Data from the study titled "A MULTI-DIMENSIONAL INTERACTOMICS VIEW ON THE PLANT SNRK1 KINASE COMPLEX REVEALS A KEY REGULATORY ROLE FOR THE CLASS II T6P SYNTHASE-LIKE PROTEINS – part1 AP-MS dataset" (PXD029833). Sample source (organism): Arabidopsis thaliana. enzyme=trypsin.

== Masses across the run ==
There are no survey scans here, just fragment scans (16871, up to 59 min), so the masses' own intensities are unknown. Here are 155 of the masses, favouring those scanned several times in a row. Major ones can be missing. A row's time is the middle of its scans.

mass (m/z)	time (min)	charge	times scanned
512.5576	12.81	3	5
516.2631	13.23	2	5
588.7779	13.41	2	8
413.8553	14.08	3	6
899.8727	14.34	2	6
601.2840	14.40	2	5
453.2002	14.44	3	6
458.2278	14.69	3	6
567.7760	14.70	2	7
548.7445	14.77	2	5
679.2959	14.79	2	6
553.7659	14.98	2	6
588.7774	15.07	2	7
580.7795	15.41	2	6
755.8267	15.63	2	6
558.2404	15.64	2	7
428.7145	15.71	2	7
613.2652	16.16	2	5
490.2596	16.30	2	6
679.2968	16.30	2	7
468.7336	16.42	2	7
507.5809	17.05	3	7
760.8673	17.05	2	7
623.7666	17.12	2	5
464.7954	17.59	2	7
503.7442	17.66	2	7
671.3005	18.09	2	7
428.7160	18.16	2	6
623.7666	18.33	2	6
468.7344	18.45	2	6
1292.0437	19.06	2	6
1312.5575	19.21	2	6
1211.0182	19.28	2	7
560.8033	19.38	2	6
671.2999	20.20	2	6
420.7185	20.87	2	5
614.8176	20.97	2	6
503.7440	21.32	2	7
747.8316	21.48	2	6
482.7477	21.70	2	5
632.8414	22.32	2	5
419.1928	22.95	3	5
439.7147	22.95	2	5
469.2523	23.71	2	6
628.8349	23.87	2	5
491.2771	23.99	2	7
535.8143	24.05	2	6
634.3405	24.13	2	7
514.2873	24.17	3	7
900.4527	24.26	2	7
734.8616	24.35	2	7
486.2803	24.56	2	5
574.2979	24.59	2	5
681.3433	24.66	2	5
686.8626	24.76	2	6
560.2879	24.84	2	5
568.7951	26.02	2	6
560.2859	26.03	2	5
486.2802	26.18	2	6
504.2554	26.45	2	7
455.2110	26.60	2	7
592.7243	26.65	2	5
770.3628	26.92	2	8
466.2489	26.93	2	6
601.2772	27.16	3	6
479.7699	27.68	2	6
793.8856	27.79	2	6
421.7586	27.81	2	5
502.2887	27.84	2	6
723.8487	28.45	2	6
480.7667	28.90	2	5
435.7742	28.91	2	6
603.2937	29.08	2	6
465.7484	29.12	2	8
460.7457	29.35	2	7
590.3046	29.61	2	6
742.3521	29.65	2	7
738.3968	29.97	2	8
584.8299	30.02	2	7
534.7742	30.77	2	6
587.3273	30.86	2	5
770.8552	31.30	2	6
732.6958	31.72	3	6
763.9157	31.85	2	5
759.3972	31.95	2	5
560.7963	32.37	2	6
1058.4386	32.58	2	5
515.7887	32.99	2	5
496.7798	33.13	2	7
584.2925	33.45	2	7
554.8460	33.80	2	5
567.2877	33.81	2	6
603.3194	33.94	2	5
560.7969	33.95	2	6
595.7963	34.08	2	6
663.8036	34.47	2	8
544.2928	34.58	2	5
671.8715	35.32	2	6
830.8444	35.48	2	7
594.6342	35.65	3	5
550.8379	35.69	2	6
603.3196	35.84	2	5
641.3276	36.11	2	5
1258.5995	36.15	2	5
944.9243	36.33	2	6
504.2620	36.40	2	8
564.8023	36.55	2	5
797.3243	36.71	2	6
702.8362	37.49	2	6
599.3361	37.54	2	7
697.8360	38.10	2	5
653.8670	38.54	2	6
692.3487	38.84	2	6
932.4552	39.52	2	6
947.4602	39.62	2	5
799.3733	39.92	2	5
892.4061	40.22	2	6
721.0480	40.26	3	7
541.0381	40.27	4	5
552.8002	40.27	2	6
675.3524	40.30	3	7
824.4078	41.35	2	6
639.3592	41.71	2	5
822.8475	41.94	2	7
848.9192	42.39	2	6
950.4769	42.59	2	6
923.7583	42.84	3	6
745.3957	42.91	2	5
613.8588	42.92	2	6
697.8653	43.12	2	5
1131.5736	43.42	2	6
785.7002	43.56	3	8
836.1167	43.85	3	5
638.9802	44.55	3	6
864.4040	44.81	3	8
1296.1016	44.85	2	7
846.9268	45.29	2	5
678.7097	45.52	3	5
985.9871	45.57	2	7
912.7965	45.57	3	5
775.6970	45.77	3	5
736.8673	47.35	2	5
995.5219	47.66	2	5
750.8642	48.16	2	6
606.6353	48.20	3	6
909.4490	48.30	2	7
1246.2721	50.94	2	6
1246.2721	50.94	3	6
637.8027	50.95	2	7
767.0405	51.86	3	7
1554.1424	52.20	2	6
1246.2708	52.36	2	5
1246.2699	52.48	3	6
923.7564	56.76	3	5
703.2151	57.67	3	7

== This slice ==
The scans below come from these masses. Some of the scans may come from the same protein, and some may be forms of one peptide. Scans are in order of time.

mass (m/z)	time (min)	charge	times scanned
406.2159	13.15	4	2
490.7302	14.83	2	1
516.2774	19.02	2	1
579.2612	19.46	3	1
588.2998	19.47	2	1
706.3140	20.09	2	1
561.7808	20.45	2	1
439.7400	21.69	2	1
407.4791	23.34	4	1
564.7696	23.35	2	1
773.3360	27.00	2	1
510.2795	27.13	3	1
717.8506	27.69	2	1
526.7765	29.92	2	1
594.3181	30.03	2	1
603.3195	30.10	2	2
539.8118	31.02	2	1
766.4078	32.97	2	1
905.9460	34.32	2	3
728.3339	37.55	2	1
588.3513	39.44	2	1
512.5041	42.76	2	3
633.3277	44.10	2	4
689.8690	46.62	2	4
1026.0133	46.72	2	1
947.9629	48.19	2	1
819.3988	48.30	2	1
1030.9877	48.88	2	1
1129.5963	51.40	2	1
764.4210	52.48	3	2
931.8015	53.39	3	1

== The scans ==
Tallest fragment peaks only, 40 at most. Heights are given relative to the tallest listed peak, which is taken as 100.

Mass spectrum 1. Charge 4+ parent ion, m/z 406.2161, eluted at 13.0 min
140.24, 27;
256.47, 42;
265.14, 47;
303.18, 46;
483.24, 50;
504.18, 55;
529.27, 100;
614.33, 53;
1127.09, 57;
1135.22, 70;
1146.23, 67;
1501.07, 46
Peptide call: RVEHGIDTGKPEQR
How sure: 60%
Source protein: Protein CROWDED NUCLEI 2 (CRWN2, Q9SAF6), if the peptide is right
Marked peaks: 265.14 y(4)(2+); 303.18 y(2); 483.24 b(9)(2+); 529.27 y(4)

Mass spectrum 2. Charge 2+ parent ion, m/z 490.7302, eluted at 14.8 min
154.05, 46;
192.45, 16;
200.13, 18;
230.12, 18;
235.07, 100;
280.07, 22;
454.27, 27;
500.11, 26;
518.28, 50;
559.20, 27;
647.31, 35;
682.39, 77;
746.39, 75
Peptide call: SM(+15.99)VEPVM(+15.99)R
How sure: 90%
Source protein: Probable alpha,alpha-trehalose-phosphate synthase [UDP-forming] 8 (TPS8, Q0WUI9)
Marked peaks: 235.07 b(2); 518.28 y(4); 647.31 y(5); 682.39 y(6)-CH4SO; 746.39 y(6)

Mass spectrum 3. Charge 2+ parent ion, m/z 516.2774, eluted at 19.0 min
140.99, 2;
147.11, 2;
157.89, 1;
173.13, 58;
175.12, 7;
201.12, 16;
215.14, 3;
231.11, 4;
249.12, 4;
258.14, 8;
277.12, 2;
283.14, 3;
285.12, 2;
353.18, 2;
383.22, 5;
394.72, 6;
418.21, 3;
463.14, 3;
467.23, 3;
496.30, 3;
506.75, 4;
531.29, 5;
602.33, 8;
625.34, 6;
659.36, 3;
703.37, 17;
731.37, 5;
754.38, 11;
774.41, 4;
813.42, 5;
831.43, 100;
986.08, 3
Peptide call: TVGATALNER
How sure: 99%
Source protein: Kinesin-like protein KIN-14J (KIN14J, B3H6Z8)
Marked peaks: 173.13 a(2); 175.12 y(1); 201.12 b(2); 258.14 b(3); 418.21 y(3); 531.29 y(4); 602.33 y(5); 703.37 y(6); 774.41 y(7); 813.42 y(8)-H2O; 831.43 y(8)

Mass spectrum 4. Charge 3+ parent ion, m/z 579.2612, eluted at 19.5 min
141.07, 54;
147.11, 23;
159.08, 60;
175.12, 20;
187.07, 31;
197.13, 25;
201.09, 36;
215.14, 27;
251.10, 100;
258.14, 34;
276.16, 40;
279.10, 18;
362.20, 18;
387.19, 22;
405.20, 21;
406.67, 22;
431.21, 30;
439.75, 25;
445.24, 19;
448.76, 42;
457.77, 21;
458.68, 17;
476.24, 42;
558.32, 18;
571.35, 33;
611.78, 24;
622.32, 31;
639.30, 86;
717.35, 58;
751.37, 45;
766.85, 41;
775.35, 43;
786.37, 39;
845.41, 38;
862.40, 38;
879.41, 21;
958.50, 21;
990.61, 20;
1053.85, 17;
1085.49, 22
Peptide call: GENNVHNNAFYAEEK
How sure: 99%
Source protein: Amine oxidase (AT9943_LOCUS9240, A0A7G2EJF8)
Marked peaks: 147.11 y(1); 159.08 a(2); 187.07 b(2); 258.14 y(2)-H2O; 276.16 y(2); 387.19 y(3)-H2O; 405.20 y(3); 476.24 y(4); 611.78 y(10)(2+); 639.30 y(5); 766.85 y(13)-NH3(2+); 775.35 y(13)(2+); 786.37 y(6); 1085.49 y(9)

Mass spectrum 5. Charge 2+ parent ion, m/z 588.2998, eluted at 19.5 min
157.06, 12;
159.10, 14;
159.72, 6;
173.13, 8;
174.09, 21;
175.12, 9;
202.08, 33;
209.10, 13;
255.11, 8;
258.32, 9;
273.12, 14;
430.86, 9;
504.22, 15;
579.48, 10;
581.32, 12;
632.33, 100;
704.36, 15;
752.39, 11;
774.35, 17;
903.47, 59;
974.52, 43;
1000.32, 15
Peptide call: NSAGTLPSSVDK
How sure: 90%
Source protein: Kinesin like protein for actin based chloroplast movement 2 (KAC2, A0A1P8BDP7)
Marked peaks: 174.09 a(2); 202.08 b(2); 255.11 b(3)-H2O; 273.12 b(3); 632.33 y(6); 903.47 y(9); 974.52 y(10)

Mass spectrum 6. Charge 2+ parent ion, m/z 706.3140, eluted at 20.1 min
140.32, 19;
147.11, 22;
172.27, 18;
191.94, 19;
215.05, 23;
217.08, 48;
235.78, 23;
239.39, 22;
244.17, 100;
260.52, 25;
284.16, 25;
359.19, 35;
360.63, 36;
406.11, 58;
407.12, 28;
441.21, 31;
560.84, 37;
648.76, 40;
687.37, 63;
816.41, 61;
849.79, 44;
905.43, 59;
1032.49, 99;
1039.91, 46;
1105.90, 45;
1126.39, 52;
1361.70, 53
Peptide call: ESYSEESIQDPK
How sure: 99%
Source protein: Guanine nucleotide exchange factor SPIKE 1 (SPK1, Q8SAB7)
Marked peaks: 147.11 y(1); 217.08 b(2); 244.17 y(2); 359.19 y(3); 687.37 y(6); 816.41 y(7); 1032.49 y(9)

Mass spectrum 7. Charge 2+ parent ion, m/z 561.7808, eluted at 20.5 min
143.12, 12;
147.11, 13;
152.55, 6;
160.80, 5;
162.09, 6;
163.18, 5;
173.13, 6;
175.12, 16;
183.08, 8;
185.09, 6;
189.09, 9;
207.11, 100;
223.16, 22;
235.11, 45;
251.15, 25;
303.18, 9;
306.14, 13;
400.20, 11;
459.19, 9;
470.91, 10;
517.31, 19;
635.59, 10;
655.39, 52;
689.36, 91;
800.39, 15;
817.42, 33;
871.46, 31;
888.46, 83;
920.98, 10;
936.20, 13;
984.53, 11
Peptide call: SFAQGDTLQR
How sure: 99%
Source protein: Protein RRC1 (RRC1, Q9C5J3) (or a close relative)
Marked peaks: 175.12 y(1); 207.11 a(2); 235.11 b(2); 303.18 y(2); 306.14 b(3); 400.20 y(7)-H2O(2+); 517.31 y(4); 689.36 y(6); 800.39 y(7)-NH3; 817.42 y(7); 888.46 y(8)

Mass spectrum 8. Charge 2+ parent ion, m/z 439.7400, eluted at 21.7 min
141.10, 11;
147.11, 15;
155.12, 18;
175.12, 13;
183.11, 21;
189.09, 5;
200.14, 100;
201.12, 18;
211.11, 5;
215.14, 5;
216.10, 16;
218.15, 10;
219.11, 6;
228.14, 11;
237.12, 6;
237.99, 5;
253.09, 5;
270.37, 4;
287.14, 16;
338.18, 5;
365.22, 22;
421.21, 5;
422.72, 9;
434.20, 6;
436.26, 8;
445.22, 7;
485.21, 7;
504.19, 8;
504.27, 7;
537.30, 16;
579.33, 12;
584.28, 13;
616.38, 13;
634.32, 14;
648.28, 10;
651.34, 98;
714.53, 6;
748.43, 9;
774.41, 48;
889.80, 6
Peptide call: NINTAFAK
How sure: 99%
Source protein: NYN domain-containing protein (At3g62460, A0A384KNX8)
Marked peaks: 147.11 y(1); 200.14 a(2); 201.12 y(2)-NH3; 211.11 b(2)-NH3; 216.10 internal NT; 218.15 y(2); 219.11 internal AF; 228.14 b(2); 287.14 internal NTA; 365.22 y(3); 434.20 internal NTAF; 436.26 y(4); 537.30 y(5); 634.32 y(6)-NH3; 651.34 y(6)

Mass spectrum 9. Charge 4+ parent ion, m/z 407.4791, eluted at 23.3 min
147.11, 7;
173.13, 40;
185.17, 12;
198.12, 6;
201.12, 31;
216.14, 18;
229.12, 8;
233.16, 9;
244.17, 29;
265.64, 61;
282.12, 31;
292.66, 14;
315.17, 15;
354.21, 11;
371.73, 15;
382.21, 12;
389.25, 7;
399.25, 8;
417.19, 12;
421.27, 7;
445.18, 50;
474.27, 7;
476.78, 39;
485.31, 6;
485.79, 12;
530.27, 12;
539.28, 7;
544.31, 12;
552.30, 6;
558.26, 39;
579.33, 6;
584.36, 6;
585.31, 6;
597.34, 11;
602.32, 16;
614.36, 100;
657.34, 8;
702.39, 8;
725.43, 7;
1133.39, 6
Peptide call: DAVRTNGSVLQPLTR
How sure: 30%
Source protein: Subtilisin-like protease SBT2.4 (SBT2.4, F4HYR6), if the peptide is right
Marked peaks: 389.25 y(3); 476.78 y(9)-H2O(2+); 485.79 y(9)(2+); 597.34 y(5)-NH3; 614.36 y(5); 657.34 b(6)

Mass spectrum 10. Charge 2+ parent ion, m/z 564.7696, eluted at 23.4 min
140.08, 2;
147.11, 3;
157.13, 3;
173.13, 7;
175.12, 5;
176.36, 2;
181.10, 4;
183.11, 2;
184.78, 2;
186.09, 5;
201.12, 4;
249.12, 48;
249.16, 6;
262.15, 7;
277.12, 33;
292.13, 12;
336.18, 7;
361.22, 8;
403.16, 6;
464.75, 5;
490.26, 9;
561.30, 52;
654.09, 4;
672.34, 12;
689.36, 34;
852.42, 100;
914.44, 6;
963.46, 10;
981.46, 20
Peptide call: FEYQAEVSR
How sure: 99%
Source protein: Heat shock protein 90-5, chloroplastic (HSP90-5, Q9SIF2) (or a close relative)
Marked peaks: 175.12 y(1); 249.12 a(2); 262.15 y(2); 277.12 b(2); 292.13 internal YQ; 336.18 y(6)-H2O(2+); 361.22 y(3); 490.26 y(4); 561.30 y(5); 672.34 y(6)-NH3; 689.36 y(6); 852.42 y(7); 963.46 y(8)-H2O; 981.46 y(8)

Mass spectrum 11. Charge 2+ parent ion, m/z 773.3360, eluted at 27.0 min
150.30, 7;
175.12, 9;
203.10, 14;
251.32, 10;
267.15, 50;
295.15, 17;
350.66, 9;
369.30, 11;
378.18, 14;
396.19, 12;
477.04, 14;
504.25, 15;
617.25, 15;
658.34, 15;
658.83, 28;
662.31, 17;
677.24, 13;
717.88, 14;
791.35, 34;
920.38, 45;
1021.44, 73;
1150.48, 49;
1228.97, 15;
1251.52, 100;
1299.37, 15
Peptide call: FFTETEENNQMR
How sure: 99%
Source protein: Phytochrome-associated serine/threonine-protein phosphatase 1 (FYPP1, Q9SX52) (or a close relative)
Marked peaks: 175.12 y(1); 267.15 a(2); 295.15 b(2); 378.18 b(3)-H2O; 396.19 b(3); 617.25 y(10)-H2O(2+); 662.31 y(5); 791.35 y(6); 920.38 y(7); 1021.44 y(8); 1150.48 y(9); 1251.52 y(10)

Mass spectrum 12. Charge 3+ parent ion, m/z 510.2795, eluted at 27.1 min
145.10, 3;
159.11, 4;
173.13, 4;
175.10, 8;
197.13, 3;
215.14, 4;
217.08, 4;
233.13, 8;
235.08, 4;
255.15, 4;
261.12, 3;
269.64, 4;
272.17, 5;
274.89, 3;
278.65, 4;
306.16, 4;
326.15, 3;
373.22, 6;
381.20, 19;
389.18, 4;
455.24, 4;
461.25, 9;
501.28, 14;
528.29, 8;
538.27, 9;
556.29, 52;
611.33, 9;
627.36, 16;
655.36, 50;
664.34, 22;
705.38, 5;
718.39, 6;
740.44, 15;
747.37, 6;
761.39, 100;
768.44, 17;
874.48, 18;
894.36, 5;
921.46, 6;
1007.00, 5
Peptide call: RPSNTVLPYQTPR
How sure: 99%
Source protein: Calcium-dependent protein kinase 11 (CPK11, Q39016)
Marked peaks: 233.13 internal PY-CO; 255.15 y(2)-NH3; 261.12 internal PY; 269.64 b(5)-H2O(2+); 272.17 y(2); 278.65 b(5)(2+); 373.22 y(3); 381.20 y(6)(2+); 389.18 internal PYQ; 455.24 b(4); 501.28 y(4); 528.29 a(5); 538.27 b(5)-H2O; 556.29 b(5); 627.36 a(6); 655.36 b(6); 664.34 y(5); 740.44 a(7); 761.39 y(6); 768.44 b(7); 874.48 y(7)

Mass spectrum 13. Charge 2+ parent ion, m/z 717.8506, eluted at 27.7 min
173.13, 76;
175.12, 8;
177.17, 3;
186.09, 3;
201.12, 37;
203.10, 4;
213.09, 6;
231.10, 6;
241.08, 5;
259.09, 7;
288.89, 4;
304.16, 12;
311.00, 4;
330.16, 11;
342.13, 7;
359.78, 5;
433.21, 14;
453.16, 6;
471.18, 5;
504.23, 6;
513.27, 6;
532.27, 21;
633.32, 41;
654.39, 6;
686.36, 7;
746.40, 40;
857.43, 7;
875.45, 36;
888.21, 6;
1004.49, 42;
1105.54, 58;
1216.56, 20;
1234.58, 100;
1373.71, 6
Peptide call: TVETEELTVEER
How sure: 99%
Source protein: 14-3-3-like protein GF14 upsilon (GRF5, P42645)
Marked peaks: 173.13 a(2); 175.12 y(1); 201.12 b(2); 203.10 internal ET-CO; 213.09 internal ET-H2O; 231.10 internal ET; 241.08 internal EE-H2O; 259.09 internal EE; 304.16 y(2); 330.16 b(3); 433.21 y(3); 532.27 y(4); 633.32 y(5); 746.40 y(6); 857.43 y(7)-H2O; 875.45 y(7); 1004.49 y(8); 1105.54 y(9); 1216.56 y(10)-H2O; 1234.58 y(10)

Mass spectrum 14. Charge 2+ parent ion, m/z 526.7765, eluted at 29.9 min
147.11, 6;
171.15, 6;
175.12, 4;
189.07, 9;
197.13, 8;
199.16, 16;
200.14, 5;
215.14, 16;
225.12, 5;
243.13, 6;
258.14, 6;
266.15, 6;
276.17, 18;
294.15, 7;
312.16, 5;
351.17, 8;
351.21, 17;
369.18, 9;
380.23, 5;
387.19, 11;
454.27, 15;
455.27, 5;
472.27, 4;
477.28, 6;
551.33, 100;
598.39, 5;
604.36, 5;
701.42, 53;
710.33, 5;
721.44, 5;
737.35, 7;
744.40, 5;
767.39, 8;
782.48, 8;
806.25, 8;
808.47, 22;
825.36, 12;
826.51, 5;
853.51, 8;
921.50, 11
Peptide call: MGYPGTVSIK
How sure: 98%
Source protein: NYN domain-containing protein (At3g62460, A0A384KNX8)
Marked peaks: 147.11 y(1); 189.07 b(2); 258.14 internal GTV; 351.21 y(7)(2+); 604.36 y(6); 701.42 y(7); 921.50 y(9)

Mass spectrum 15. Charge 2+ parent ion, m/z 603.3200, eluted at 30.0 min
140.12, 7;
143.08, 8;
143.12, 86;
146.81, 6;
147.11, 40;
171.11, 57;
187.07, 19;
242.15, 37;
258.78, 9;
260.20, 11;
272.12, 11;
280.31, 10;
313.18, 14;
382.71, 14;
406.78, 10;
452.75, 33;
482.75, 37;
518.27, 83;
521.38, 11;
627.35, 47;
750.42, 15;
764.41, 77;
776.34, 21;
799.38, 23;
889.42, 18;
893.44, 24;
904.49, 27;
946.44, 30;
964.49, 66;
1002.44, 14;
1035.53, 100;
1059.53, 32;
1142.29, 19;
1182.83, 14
Peptide call: no reliable match

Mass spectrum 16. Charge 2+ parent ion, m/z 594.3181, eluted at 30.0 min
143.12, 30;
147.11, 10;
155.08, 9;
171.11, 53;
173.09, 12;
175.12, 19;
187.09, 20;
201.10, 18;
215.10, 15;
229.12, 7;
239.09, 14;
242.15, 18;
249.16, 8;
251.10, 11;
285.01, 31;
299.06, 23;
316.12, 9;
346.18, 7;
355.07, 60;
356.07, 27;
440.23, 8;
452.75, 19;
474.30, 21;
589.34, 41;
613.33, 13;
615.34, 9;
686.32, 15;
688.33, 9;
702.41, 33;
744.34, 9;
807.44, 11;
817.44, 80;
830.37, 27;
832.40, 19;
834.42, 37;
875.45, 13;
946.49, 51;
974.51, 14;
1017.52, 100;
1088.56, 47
Peptide call: VAAEDIDTVVR
How sure: 99%
Source protein: Calmodulin-binding transcription activator 6 (CAMTA6, Q9LSP8)
Marked peaks: 143.12 a(2); 171.11 b(2); 175.12 y(1); 229.12 internal DI; 242.15 b(3); 316.12 internal AED; 474.30 y(4); 589.34 y(5); 702.41 y(6); 817.44 y(7); 946.49 y(8); 1017.52 y(9); 1088.56 y(10)

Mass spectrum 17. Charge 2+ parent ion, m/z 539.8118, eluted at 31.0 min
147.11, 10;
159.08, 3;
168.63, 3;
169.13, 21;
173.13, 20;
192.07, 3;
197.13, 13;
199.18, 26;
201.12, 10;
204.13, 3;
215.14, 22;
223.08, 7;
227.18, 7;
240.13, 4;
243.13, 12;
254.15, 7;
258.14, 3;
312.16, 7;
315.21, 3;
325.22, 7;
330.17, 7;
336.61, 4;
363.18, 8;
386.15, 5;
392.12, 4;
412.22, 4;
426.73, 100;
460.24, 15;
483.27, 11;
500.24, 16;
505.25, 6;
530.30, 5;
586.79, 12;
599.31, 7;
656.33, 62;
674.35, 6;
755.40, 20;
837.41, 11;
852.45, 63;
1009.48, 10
Peptide call: ILPVGVHMGR
How sure: 99%
Source protein: Probable alpha,alpha-trehalose-phosphate synthase [UDP-forming] 8 (TPS8, Q0WUI9)
Marked peaks: 169.13 internal PV-CO; 197.13 internal PV; 199.18 a(2); 227.18 b(2); 254.15 internal PVG; 363.18 y(3); 426.73 y(8)(2+); 483.27 y(9)(2+); 500.24 y(4); 599.31 y(5); 656.33 y(6); 755.40 y(7); 852.45 y(8)

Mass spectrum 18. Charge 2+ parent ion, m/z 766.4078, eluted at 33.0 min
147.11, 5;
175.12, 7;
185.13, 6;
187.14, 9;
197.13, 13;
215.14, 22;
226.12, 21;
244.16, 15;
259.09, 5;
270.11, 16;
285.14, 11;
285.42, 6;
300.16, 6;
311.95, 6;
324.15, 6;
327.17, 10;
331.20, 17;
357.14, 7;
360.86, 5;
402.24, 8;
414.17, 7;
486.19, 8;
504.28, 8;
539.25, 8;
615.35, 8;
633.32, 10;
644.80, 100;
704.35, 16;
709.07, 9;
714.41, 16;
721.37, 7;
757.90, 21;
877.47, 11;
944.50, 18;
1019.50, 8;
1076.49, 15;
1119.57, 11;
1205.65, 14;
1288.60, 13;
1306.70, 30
Peptide call: PQTTNLYVGNLSPK
How sure: 99%
Source protein: Protein RRC1 (RRC1, Q9C5J3)
Marked peaks: 147.11 y(1); 226.12 b(2); 244.16 y(2); 327.17 b(3); 331.20 y(3); 615.35 y(6); 714.41 y(7); 757.90 precursor-NH3(2+); 877.47 y(8); 1205.65 y(11); 1306.70 y(12)

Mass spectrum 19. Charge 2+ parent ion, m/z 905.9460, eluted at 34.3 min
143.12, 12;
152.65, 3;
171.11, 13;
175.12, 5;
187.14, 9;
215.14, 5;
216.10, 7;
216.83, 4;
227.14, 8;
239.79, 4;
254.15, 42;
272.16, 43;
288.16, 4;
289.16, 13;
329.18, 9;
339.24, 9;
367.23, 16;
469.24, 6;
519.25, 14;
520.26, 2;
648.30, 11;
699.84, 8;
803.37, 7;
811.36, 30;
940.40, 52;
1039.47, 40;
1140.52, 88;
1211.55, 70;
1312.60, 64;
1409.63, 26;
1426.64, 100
Peptide call: GITINTATVEYETENR
How sure: 99%
Source protein: Elongation factor Tu, chloroplastic (TUFA, P17745)
Marked peaks: 143.12 a(2); 171.11 b(2); 175.12 y(1); 187.14 internal IT-CO; 215.14 internal IT; 216.10 internal NT; 254.15 b(3)-H2O; 272.16 b(3); 289.16 y(2); 329.18 internal TIN; 367.23 b(4)-H2O; 519.25 y(4); 648.30 y(5); 811.36 y(6); 940.40 y(7); 1039.47 y(8); 1140.52 y(9); 1211.55 y(10); 1312.60 y(11); 1409.63 y(12)-NH3; 1426.64 y(12)

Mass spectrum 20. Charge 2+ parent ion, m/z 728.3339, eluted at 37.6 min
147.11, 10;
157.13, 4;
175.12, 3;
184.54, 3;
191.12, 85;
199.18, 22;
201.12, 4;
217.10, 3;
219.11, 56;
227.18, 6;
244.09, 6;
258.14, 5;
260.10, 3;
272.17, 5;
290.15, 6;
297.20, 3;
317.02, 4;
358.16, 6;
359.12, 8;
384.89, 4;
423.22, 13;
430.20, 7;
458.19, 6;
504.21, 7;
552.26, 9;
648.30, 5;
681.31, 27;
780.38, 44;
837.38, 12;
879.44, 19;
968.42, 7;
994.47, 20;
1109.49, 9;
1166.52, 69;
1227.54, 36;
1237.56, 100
Peptide call: AFAGDDVVEEFEK
How sure: 99%
Source protein: Poly [ADP-ribose] polymerase (AT9943_LOCUS14638, A0A7G2EWU6)
Marked peaks: 147.11 y(1); 191.12 a(2); 219.11 b(2); 244.09 internal AGD; 258.14 y(2)-H2O; 290.15 b(3); 358.16 internal VEE; 359.12 internal AGDD; 423.22 y(3); 552.26 y(4); 681.31 y(5); 780.38 y(6); 879.44 y(7); 994.47 y(8); 1109.49 y(9); 1166.52 y(10); 1237.56 y(11)

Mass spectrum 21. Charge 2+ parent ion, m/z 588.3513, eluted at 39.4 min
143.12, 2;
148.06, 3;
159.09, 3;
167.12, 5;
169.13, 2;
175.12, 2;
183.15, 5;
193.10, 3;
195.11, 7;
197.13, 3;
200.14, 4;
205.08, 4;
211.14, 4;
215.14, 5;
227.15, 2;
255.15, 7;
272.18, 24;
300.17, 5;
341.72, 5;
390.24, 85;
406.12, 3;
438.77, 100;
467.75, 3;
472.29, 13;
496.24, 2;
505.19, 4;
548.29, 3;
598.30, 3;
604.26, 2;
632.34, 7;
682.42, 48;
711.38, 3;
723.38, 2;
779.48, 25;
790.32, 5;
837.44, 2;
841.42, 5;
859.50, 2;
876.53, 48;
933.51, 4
Peptide call: WIPPPLPVTR
How sure: 99%
Source protein: Protein RRC1 (RRC1, Q9C5J3)
Marked peaks: 159.09 immonium W; 167.12 internal PP-CO; 169.13 internal PV-CO; 175.12 y(1); 183.15 internal IP-CO; 195.11 internal PP; 197.13 internal PV; 211.14 internal IP; 272.18 a(2); 300.17 b(2); 341.72 y(6)(2+); 390.24 y(7)(2+); 438.77 y(8)(2+); 472.29 y(4); 682.42 y(6); 779.48 y(7); 859.50 y(8)-NH3; 876.53 y(8)

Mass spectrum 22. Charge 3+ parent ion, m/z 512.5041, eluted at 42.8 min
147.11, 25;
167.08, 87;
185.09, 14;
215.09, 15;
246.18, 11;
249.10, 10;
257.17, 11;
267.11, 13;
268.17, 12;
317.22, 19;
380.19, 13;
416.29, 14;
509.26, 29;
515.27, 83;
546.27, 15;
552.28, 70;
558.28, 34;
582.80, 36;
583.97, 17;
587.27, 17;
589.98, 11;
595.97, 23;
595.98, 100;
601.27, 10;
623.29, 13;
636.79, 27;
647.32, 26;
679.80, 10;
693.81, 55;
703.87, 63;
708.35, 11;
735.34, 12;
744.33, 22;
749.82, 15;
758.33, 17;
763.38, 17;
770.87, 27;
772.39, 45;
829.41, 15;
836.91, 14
Peptide call: unknown

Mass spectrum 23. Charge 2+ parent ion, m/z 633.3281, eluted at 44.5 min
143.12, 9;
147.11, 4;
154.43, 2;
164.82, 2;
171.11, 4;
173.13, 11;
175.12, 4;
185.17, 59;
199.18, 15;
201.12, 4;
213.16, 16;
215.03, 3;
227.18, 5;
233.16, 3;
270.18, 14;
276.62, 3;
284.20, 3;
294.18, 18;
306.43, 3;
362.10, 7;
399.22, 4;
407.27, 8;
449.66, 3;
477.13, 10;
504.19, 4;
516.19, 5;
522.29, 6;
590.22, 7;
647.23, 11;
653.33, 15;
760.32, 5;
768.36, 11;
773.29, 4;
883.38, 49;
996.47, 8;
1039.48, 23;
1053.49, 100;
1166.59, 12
Peptide call: VLGIDDMDIFK
How sure: 99%
Source protein: Probable alpha,alpha-trehalose-phosphate synthase [UDP-forming] 8 (TPS8, Q0WUI9)
Marked peaks: 143.12 internal LG-CO; 147.11 y(1); 171.11 internal LG; 185.17 a(2); 213.16 b(2); 270.18 b(3); 284.20 internal LGI; 294.18 y(2); 362.10 internal DDM; 399.22 internal LGID; 407.27 y(3); 477.13 internal DDMD; 522.29 y(4); 653.33 y(5); 768.36 y(6); 883.38 y(7); 996.47 y(8); 1053.49 y(9); 1166.59 y(10)

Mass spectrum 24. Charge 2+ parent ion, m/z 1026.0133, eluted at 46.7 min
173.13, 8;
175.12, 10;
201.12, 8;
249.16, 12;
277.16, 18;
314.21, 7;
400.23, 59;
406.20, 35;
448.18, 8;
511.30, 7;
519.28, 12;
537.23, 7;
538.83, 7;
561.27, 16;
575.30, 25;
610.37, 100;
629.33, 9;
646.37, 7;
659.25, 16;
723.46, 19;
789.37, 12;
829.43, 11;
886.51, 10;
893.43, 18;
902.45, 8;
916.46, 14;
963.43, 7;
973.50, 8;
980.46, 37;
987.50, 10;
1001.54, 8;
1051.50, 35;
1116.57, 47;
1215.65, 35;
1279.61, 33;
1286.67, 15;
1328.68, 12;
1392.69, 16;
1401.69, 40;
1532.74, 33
Peptide call: IYELMDAVDDYIPIPQR
How sure: 99%
Source protein: Elongation factor Tu, chloroplastic (TUFA, P17745)
Marked peaks: 175.12 y(1); 249.16 a(2); 277.16 b(2); 400.23 y(3); 406.20 b(3); 519.28 b(4); 610.37 y(5); 723.46 y(6); 886.51 y(7); 1001.54 y(8); 1116.57 y(9); 1215.65 y(10); 1286.67 y(11); 1401.69 y(12); 1532.74 y(13)

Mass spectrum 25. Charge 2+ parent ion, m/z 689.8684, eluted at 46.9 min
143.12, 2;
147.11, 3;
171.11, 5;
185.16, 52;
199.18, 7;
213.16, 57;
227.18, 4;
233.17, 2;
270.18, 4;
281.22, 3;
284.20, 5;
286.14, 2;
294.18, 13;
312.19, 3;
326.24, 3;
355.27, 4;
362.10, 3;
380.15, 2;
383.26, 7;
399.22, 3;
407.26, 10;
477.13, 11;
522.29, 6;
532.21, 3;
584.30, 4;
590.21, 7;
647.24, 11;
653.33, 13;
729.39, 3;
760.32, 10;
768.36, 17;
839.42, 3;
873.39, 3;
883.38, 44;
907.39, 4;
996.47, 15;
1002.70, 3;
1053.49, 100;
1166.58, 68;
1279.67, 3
Relative to scan 23, the neutral mass is about 113.08 Da heavier. Shared peaks include scan 23's y(3), y(4), y(5), y(6), y(7), y(8), y(9) and y(10). Shifted by that mass: scan 23's b(2) to 326.24 (b(3) here), b(3) to 383.26 (b(4) here).
Peptide call: LVLGIDDMDIFK
How sure: 99%
Source protein: Probable alpha,alpha-trehalose-phosphate synthase [UDP-forming] 8 (TPS8, Q0WUI9)
Marked peaks: 143.12 internal LG-CO; 147.11 y(1); 171.11 internal LG; 185.16 a(2); 213.16 b(2); 270.18 internal VLG; 284.20 internal LGI; 286.14 internal GID; 294.18 y(2); 326.24 b(3); 355.27 a(4); 362.10 internal DDM; 383.26 b(4); 399.22 internal LGID; 407.26 y(3); 477.13 internal DDMD; 522.29 y(4); 653.33 y(5); 768.36 y(6); 883.38 y(7); 996.47 y(8); 1053.49 y(9); 1166.58 y(10)

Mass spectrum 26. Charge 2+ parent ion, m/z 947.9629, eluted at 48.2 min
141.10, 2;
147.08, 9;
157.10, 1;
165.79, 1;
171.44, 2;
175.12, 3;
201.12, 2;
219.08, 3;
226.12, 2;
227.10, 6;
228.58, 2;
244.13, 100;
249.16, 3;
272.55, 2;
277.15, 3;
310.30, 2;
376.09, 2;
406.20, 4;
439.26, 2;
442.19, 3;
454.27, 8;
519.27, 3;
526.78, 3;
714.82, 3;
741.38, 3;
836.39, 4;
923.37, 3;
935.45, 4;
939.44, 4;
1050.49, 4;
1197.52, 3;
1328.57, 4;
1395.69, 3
Relative to scan 24, the neutral mass is about 156.10 Da lighter. Recurring here: scan 24's b(2), b(3) and b(4). Moved by the same mass: scan 24's y(3) to 244.13 (y(2) here), y(5) to 454.27 (y(4) here).
Peptide call: IYELMDAVDDYIPIPQ
How sure: 99%
Source protein: Elongation factor Tu, chloroplastic (TUFA, P17745)
Marked peaks: 147.08 y(1); 226.12 y(2)-H2O; 227.10 y(2)-NH3; 244.13 y(2); 249.16 a(2); 277.15 b(2); 406.20 b(3); 454.27 y(4); 519.27 b(4); 836.39 b(7); 935.45 b(8); 939.44 precursor-NH3(2+); 1050.49 b(9); 1328.57 b(11)

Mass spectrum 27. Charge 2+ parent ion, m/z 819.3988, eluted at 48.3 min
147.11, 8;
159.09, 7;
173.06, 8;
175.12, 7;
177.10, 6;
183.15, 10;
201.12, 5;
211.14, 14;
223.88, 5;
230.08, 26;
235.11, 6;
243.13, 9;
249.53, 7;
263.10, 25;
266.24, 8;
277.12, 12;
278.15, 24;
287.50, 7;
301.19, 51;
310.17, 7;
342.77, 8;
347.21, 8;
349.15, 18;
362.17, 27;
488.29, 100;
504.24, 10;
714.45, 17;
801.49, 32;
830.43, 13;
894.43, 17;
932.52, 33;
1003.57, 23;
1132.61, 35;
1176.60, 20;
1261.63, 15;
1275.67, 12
Peptide call: DGGFEEAMSLLPIMK
How sure: 99%
Source protein: Pentatricopeptide repeat-containing protein At3g02490, mitochondrial (C24_LOCUS22266, A0A5S9Y4W8)
Marked peaks: 147.11 y(1); 173.06 b(2); 183.15 internal LP-CO; 201.12 internal SL; 211.14 internal LP; 230.08 b(3); 277.12 internal FE; 278.15 y(2); 488.29 y(4); 714.45 y(6); 801.49 y(7); 932.52 y(8); 1003.57 y(9); 1132.61 y(10); 1261.63 y(11)

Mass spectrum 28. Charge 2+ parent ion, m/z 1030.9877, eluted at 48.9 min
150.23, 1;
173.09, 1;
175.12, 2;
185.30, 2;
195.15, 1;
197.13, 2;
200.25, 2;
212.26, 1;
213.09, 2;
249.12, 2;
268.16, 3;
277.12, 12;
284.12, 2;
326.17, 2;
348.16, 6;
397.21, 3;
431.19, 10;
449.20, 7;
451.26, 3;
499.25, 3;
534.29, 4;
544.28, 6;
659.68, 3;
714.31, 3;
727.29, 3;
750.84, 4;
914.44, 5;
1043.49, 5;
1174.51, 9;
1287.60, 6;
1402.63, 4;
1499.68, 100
Peptide call: FEATLPDIMESFNDLYR
How sure: 99%
Source protein: Protein RRC1 (RRC1, Q9C5J3)
Marked peaks: 173.09 internal AT; 175.12 y(1); 213.09 internal PD; 249.12 a(2); 277.12 b(2); 326.17 internal LPD; 348.16 b(3); 431.19 b(4)-H2O; 449.20 b(4); 451.26 y(3); 544.28 b(5)-H2O; 914.44 y(7); 1043.49 y(8); 1174.51 y(9); 1287.60 y(10); 1402.63 y(11); 1499.68 y(12)

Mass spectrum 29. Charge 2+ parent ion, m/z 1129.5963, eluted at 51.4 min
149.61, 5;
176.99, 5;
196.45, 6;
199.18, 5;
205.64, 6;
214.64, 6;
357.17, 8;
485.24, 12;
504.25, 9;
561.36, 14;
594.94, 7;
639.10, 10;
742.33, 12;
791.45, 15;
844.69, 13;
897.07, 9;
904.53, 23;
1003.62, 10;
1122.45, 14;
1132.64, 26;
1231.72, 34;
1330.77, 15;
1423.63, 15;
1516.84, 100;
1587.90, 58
Peptide call: ALDNADAAGEVVEVLTESLTLK
How sure: 90%
Source protein: Protein RRC1 (RRC1, Q9C5J3)
Marked peaks: 357.17 internal AGEV; 485.24 b(5); 561.36 y(5); 742.33 b(8); 791.45 y(7); 904.53 y(8); 1003.62 y(9); 1132.64 y(10); 1231.72 y(11); 1330.77 y(12); 1516.84 y(14); 1587.90 y(15)

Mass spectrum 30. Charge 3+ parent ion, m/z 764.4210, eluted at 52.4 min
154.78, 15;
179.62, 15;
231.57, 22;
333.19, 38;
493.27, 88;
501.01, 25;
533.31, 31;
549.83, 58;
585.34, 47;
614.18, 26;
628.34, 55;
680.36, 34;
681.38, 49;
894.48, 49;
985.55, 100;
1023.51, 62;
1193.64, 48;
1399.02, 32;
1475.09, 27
Peptide call: RQTELPFLLAVEDVFSITGR
How sure: 90%
Source protein: Elongation factor Tu, chloroplastic (TUFA, P17745)
Marked peaks: 333.19 y(3); 493.27 b(8)(2+); 533.31 y(5); 549.83 b(9)(2+); 585.34 b(10)(2+); 628.34 b(5); 680.36 y(6); 894.48 y(8); 985.55 b(8); 1023.51 y(9)

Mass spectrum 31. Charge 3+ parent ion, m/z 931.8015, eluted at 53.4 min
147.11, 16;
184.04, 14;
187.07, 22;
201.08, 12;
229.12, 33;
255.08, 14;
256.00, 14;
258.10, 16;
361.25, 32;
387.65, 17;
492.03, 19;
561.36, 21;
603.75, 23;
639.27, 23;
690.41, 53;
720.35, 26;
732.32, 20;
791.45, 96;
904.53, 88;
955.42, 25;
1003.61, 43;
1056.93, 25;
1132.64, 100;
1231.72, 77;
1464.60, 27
Against scan 29, this peptide measures about 535.20 Da heavier. Shared peaks include scan 29's y(5), y(7), y(8), y(9), y(10) and y(11).
Peptide call: EAMGFALDNADAAGEVVEVLTESLTLK
How sure: 90%
Source protein: Protein RRC1 (RRC1, Q9C5J3)
Marked peaks: 147.11 y(1); 201.08 b(2); 229.12 internal LD; 361.25 y(3); 561.36 y(5); 690.41 y(6); 791.45 y(7); 904.53 y(8); 1003.61 y(9); 1132.64 y(10); 1231.72 y(11)

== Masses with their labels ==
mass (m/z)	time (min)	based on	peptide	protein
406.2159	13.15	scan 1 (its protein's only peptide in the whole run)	RVEHGIDTGKPEQR (uncertain)	CRWN2, if the peptide is right (rests on one peptide)
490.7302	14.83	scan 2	SM(+15.99)VEPVM(+15.99)R	TPS8
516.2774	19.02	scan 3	TVGATALNER	KIN14J
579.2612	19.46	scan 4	GENNVHNNAFYAEEK	Amine oxidase (A0A7G2EJF8)
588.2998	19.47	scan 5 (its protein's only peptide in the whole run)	NSAGTLPSSVDK	KAC2 (rests on one peptide)
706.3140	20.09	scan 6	ESYSEESIQDPK	SPK1
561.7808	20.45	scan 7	SFAQGDTLQR	RRC1 (or a close relative)
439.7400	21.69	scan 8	NINTAFAK	NYN domain-containing protein (A0A384KNX8)
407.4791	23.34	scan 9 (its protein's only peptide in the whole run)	DAVRTNGSVLQPLTR (only a guess)	SBT2.4, if the peptide is right (rests on one peptide)
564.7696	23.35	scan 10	FEYQAEVSR	HSP90-5 (or a close relative)
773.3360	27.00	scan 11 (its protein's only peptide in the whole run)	FFTETEENNQMR	FYPP1 (or a close relative) (rests on one peptide)
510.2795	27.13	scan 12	RPSNTVLPYQTPR	CPK11
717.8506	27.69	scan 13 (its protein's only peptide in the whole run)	TVETEELTVEER	GRF5 (rests on one peptide)
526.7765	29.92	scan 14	MGYPGTVSIK	NYN domain-containing protein (A0A384KNX8)
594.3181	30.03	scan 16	VAAEDIDTVVR	CAMTA6
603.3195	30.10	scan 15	unassigned	-
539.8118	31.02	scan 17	ILPVGVHMGR	TPS8
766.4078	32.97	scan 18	PQTTNLYVGNLSPK	RRC1
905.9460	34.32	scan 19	GITINTATVEYETENR	TUFA
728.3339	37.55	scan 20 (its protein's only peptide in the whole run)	AFAGDDVVEEFEK	Poly [ADP-ribose] polymerase (A0A7G2EWU6) (rests on one peptide)
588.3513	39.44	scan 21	WIPPPLPVTR	RRC1
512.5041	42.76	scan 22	unassigned	-
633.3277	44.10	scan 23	VLGIDDMDIFK	TPS8
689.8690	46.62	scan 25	LVLGIDDMDIFK	TPS8
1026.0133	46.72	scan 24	IYELMDAVDDYIPIPQR	TUFA
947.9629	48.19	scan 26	IYELMDAVDDYIPIPQ	TUFA
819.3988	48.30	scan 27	DGGFEEAMSLLPIMK	Pentatricopeptide repeat-containing protein At3g02490, mitochondrial (A0A5S9Y4W8)
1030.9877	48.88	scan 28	FEATLPDIMESFNDLYR	RRC1
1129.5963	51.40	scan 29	ALDNADAAGEVVEVLTESLTLK	RRC1
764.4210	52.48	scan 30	RQTELPFLLAVEDVFSITGR	TUFA
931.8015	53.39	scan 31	EAMGFALDNADAAGEVVEVLTESLTLK	RRC1

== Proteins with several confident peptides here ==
- Scans 2, 17, 23 and 25: 4 peptides of Probable alpha,alpha-trehalose-phosphate synthase [UDP-forming] 8 (TPS8, Q0WUI9). These scans cover residues 299-308, 334-345 and 678-685 of its 856 residues.
- Scans 7, 18, 21, 28, 29 and 31: 6 peptides of Protein RRC1 (RRC1, Q9C5J3). These scans cover residues 176-189, 378-387, 402-411, 461-487 and 522-538 of its 946 residues. 1 of the peptides could also come from a close relative.
- Scans 8 and 14: 2 peptides of NYN domain-containing protein (At3g62460, A0A384KNX8). These scans cover residues 82-99 of its 200 residues.
- Scans 19, 24, 26 and 30: 4 peptides of Elongation factor Tu, chloroplastic (TUFA, P17745). These scans cover residues 127-142 and 266-301 of its 476 residues.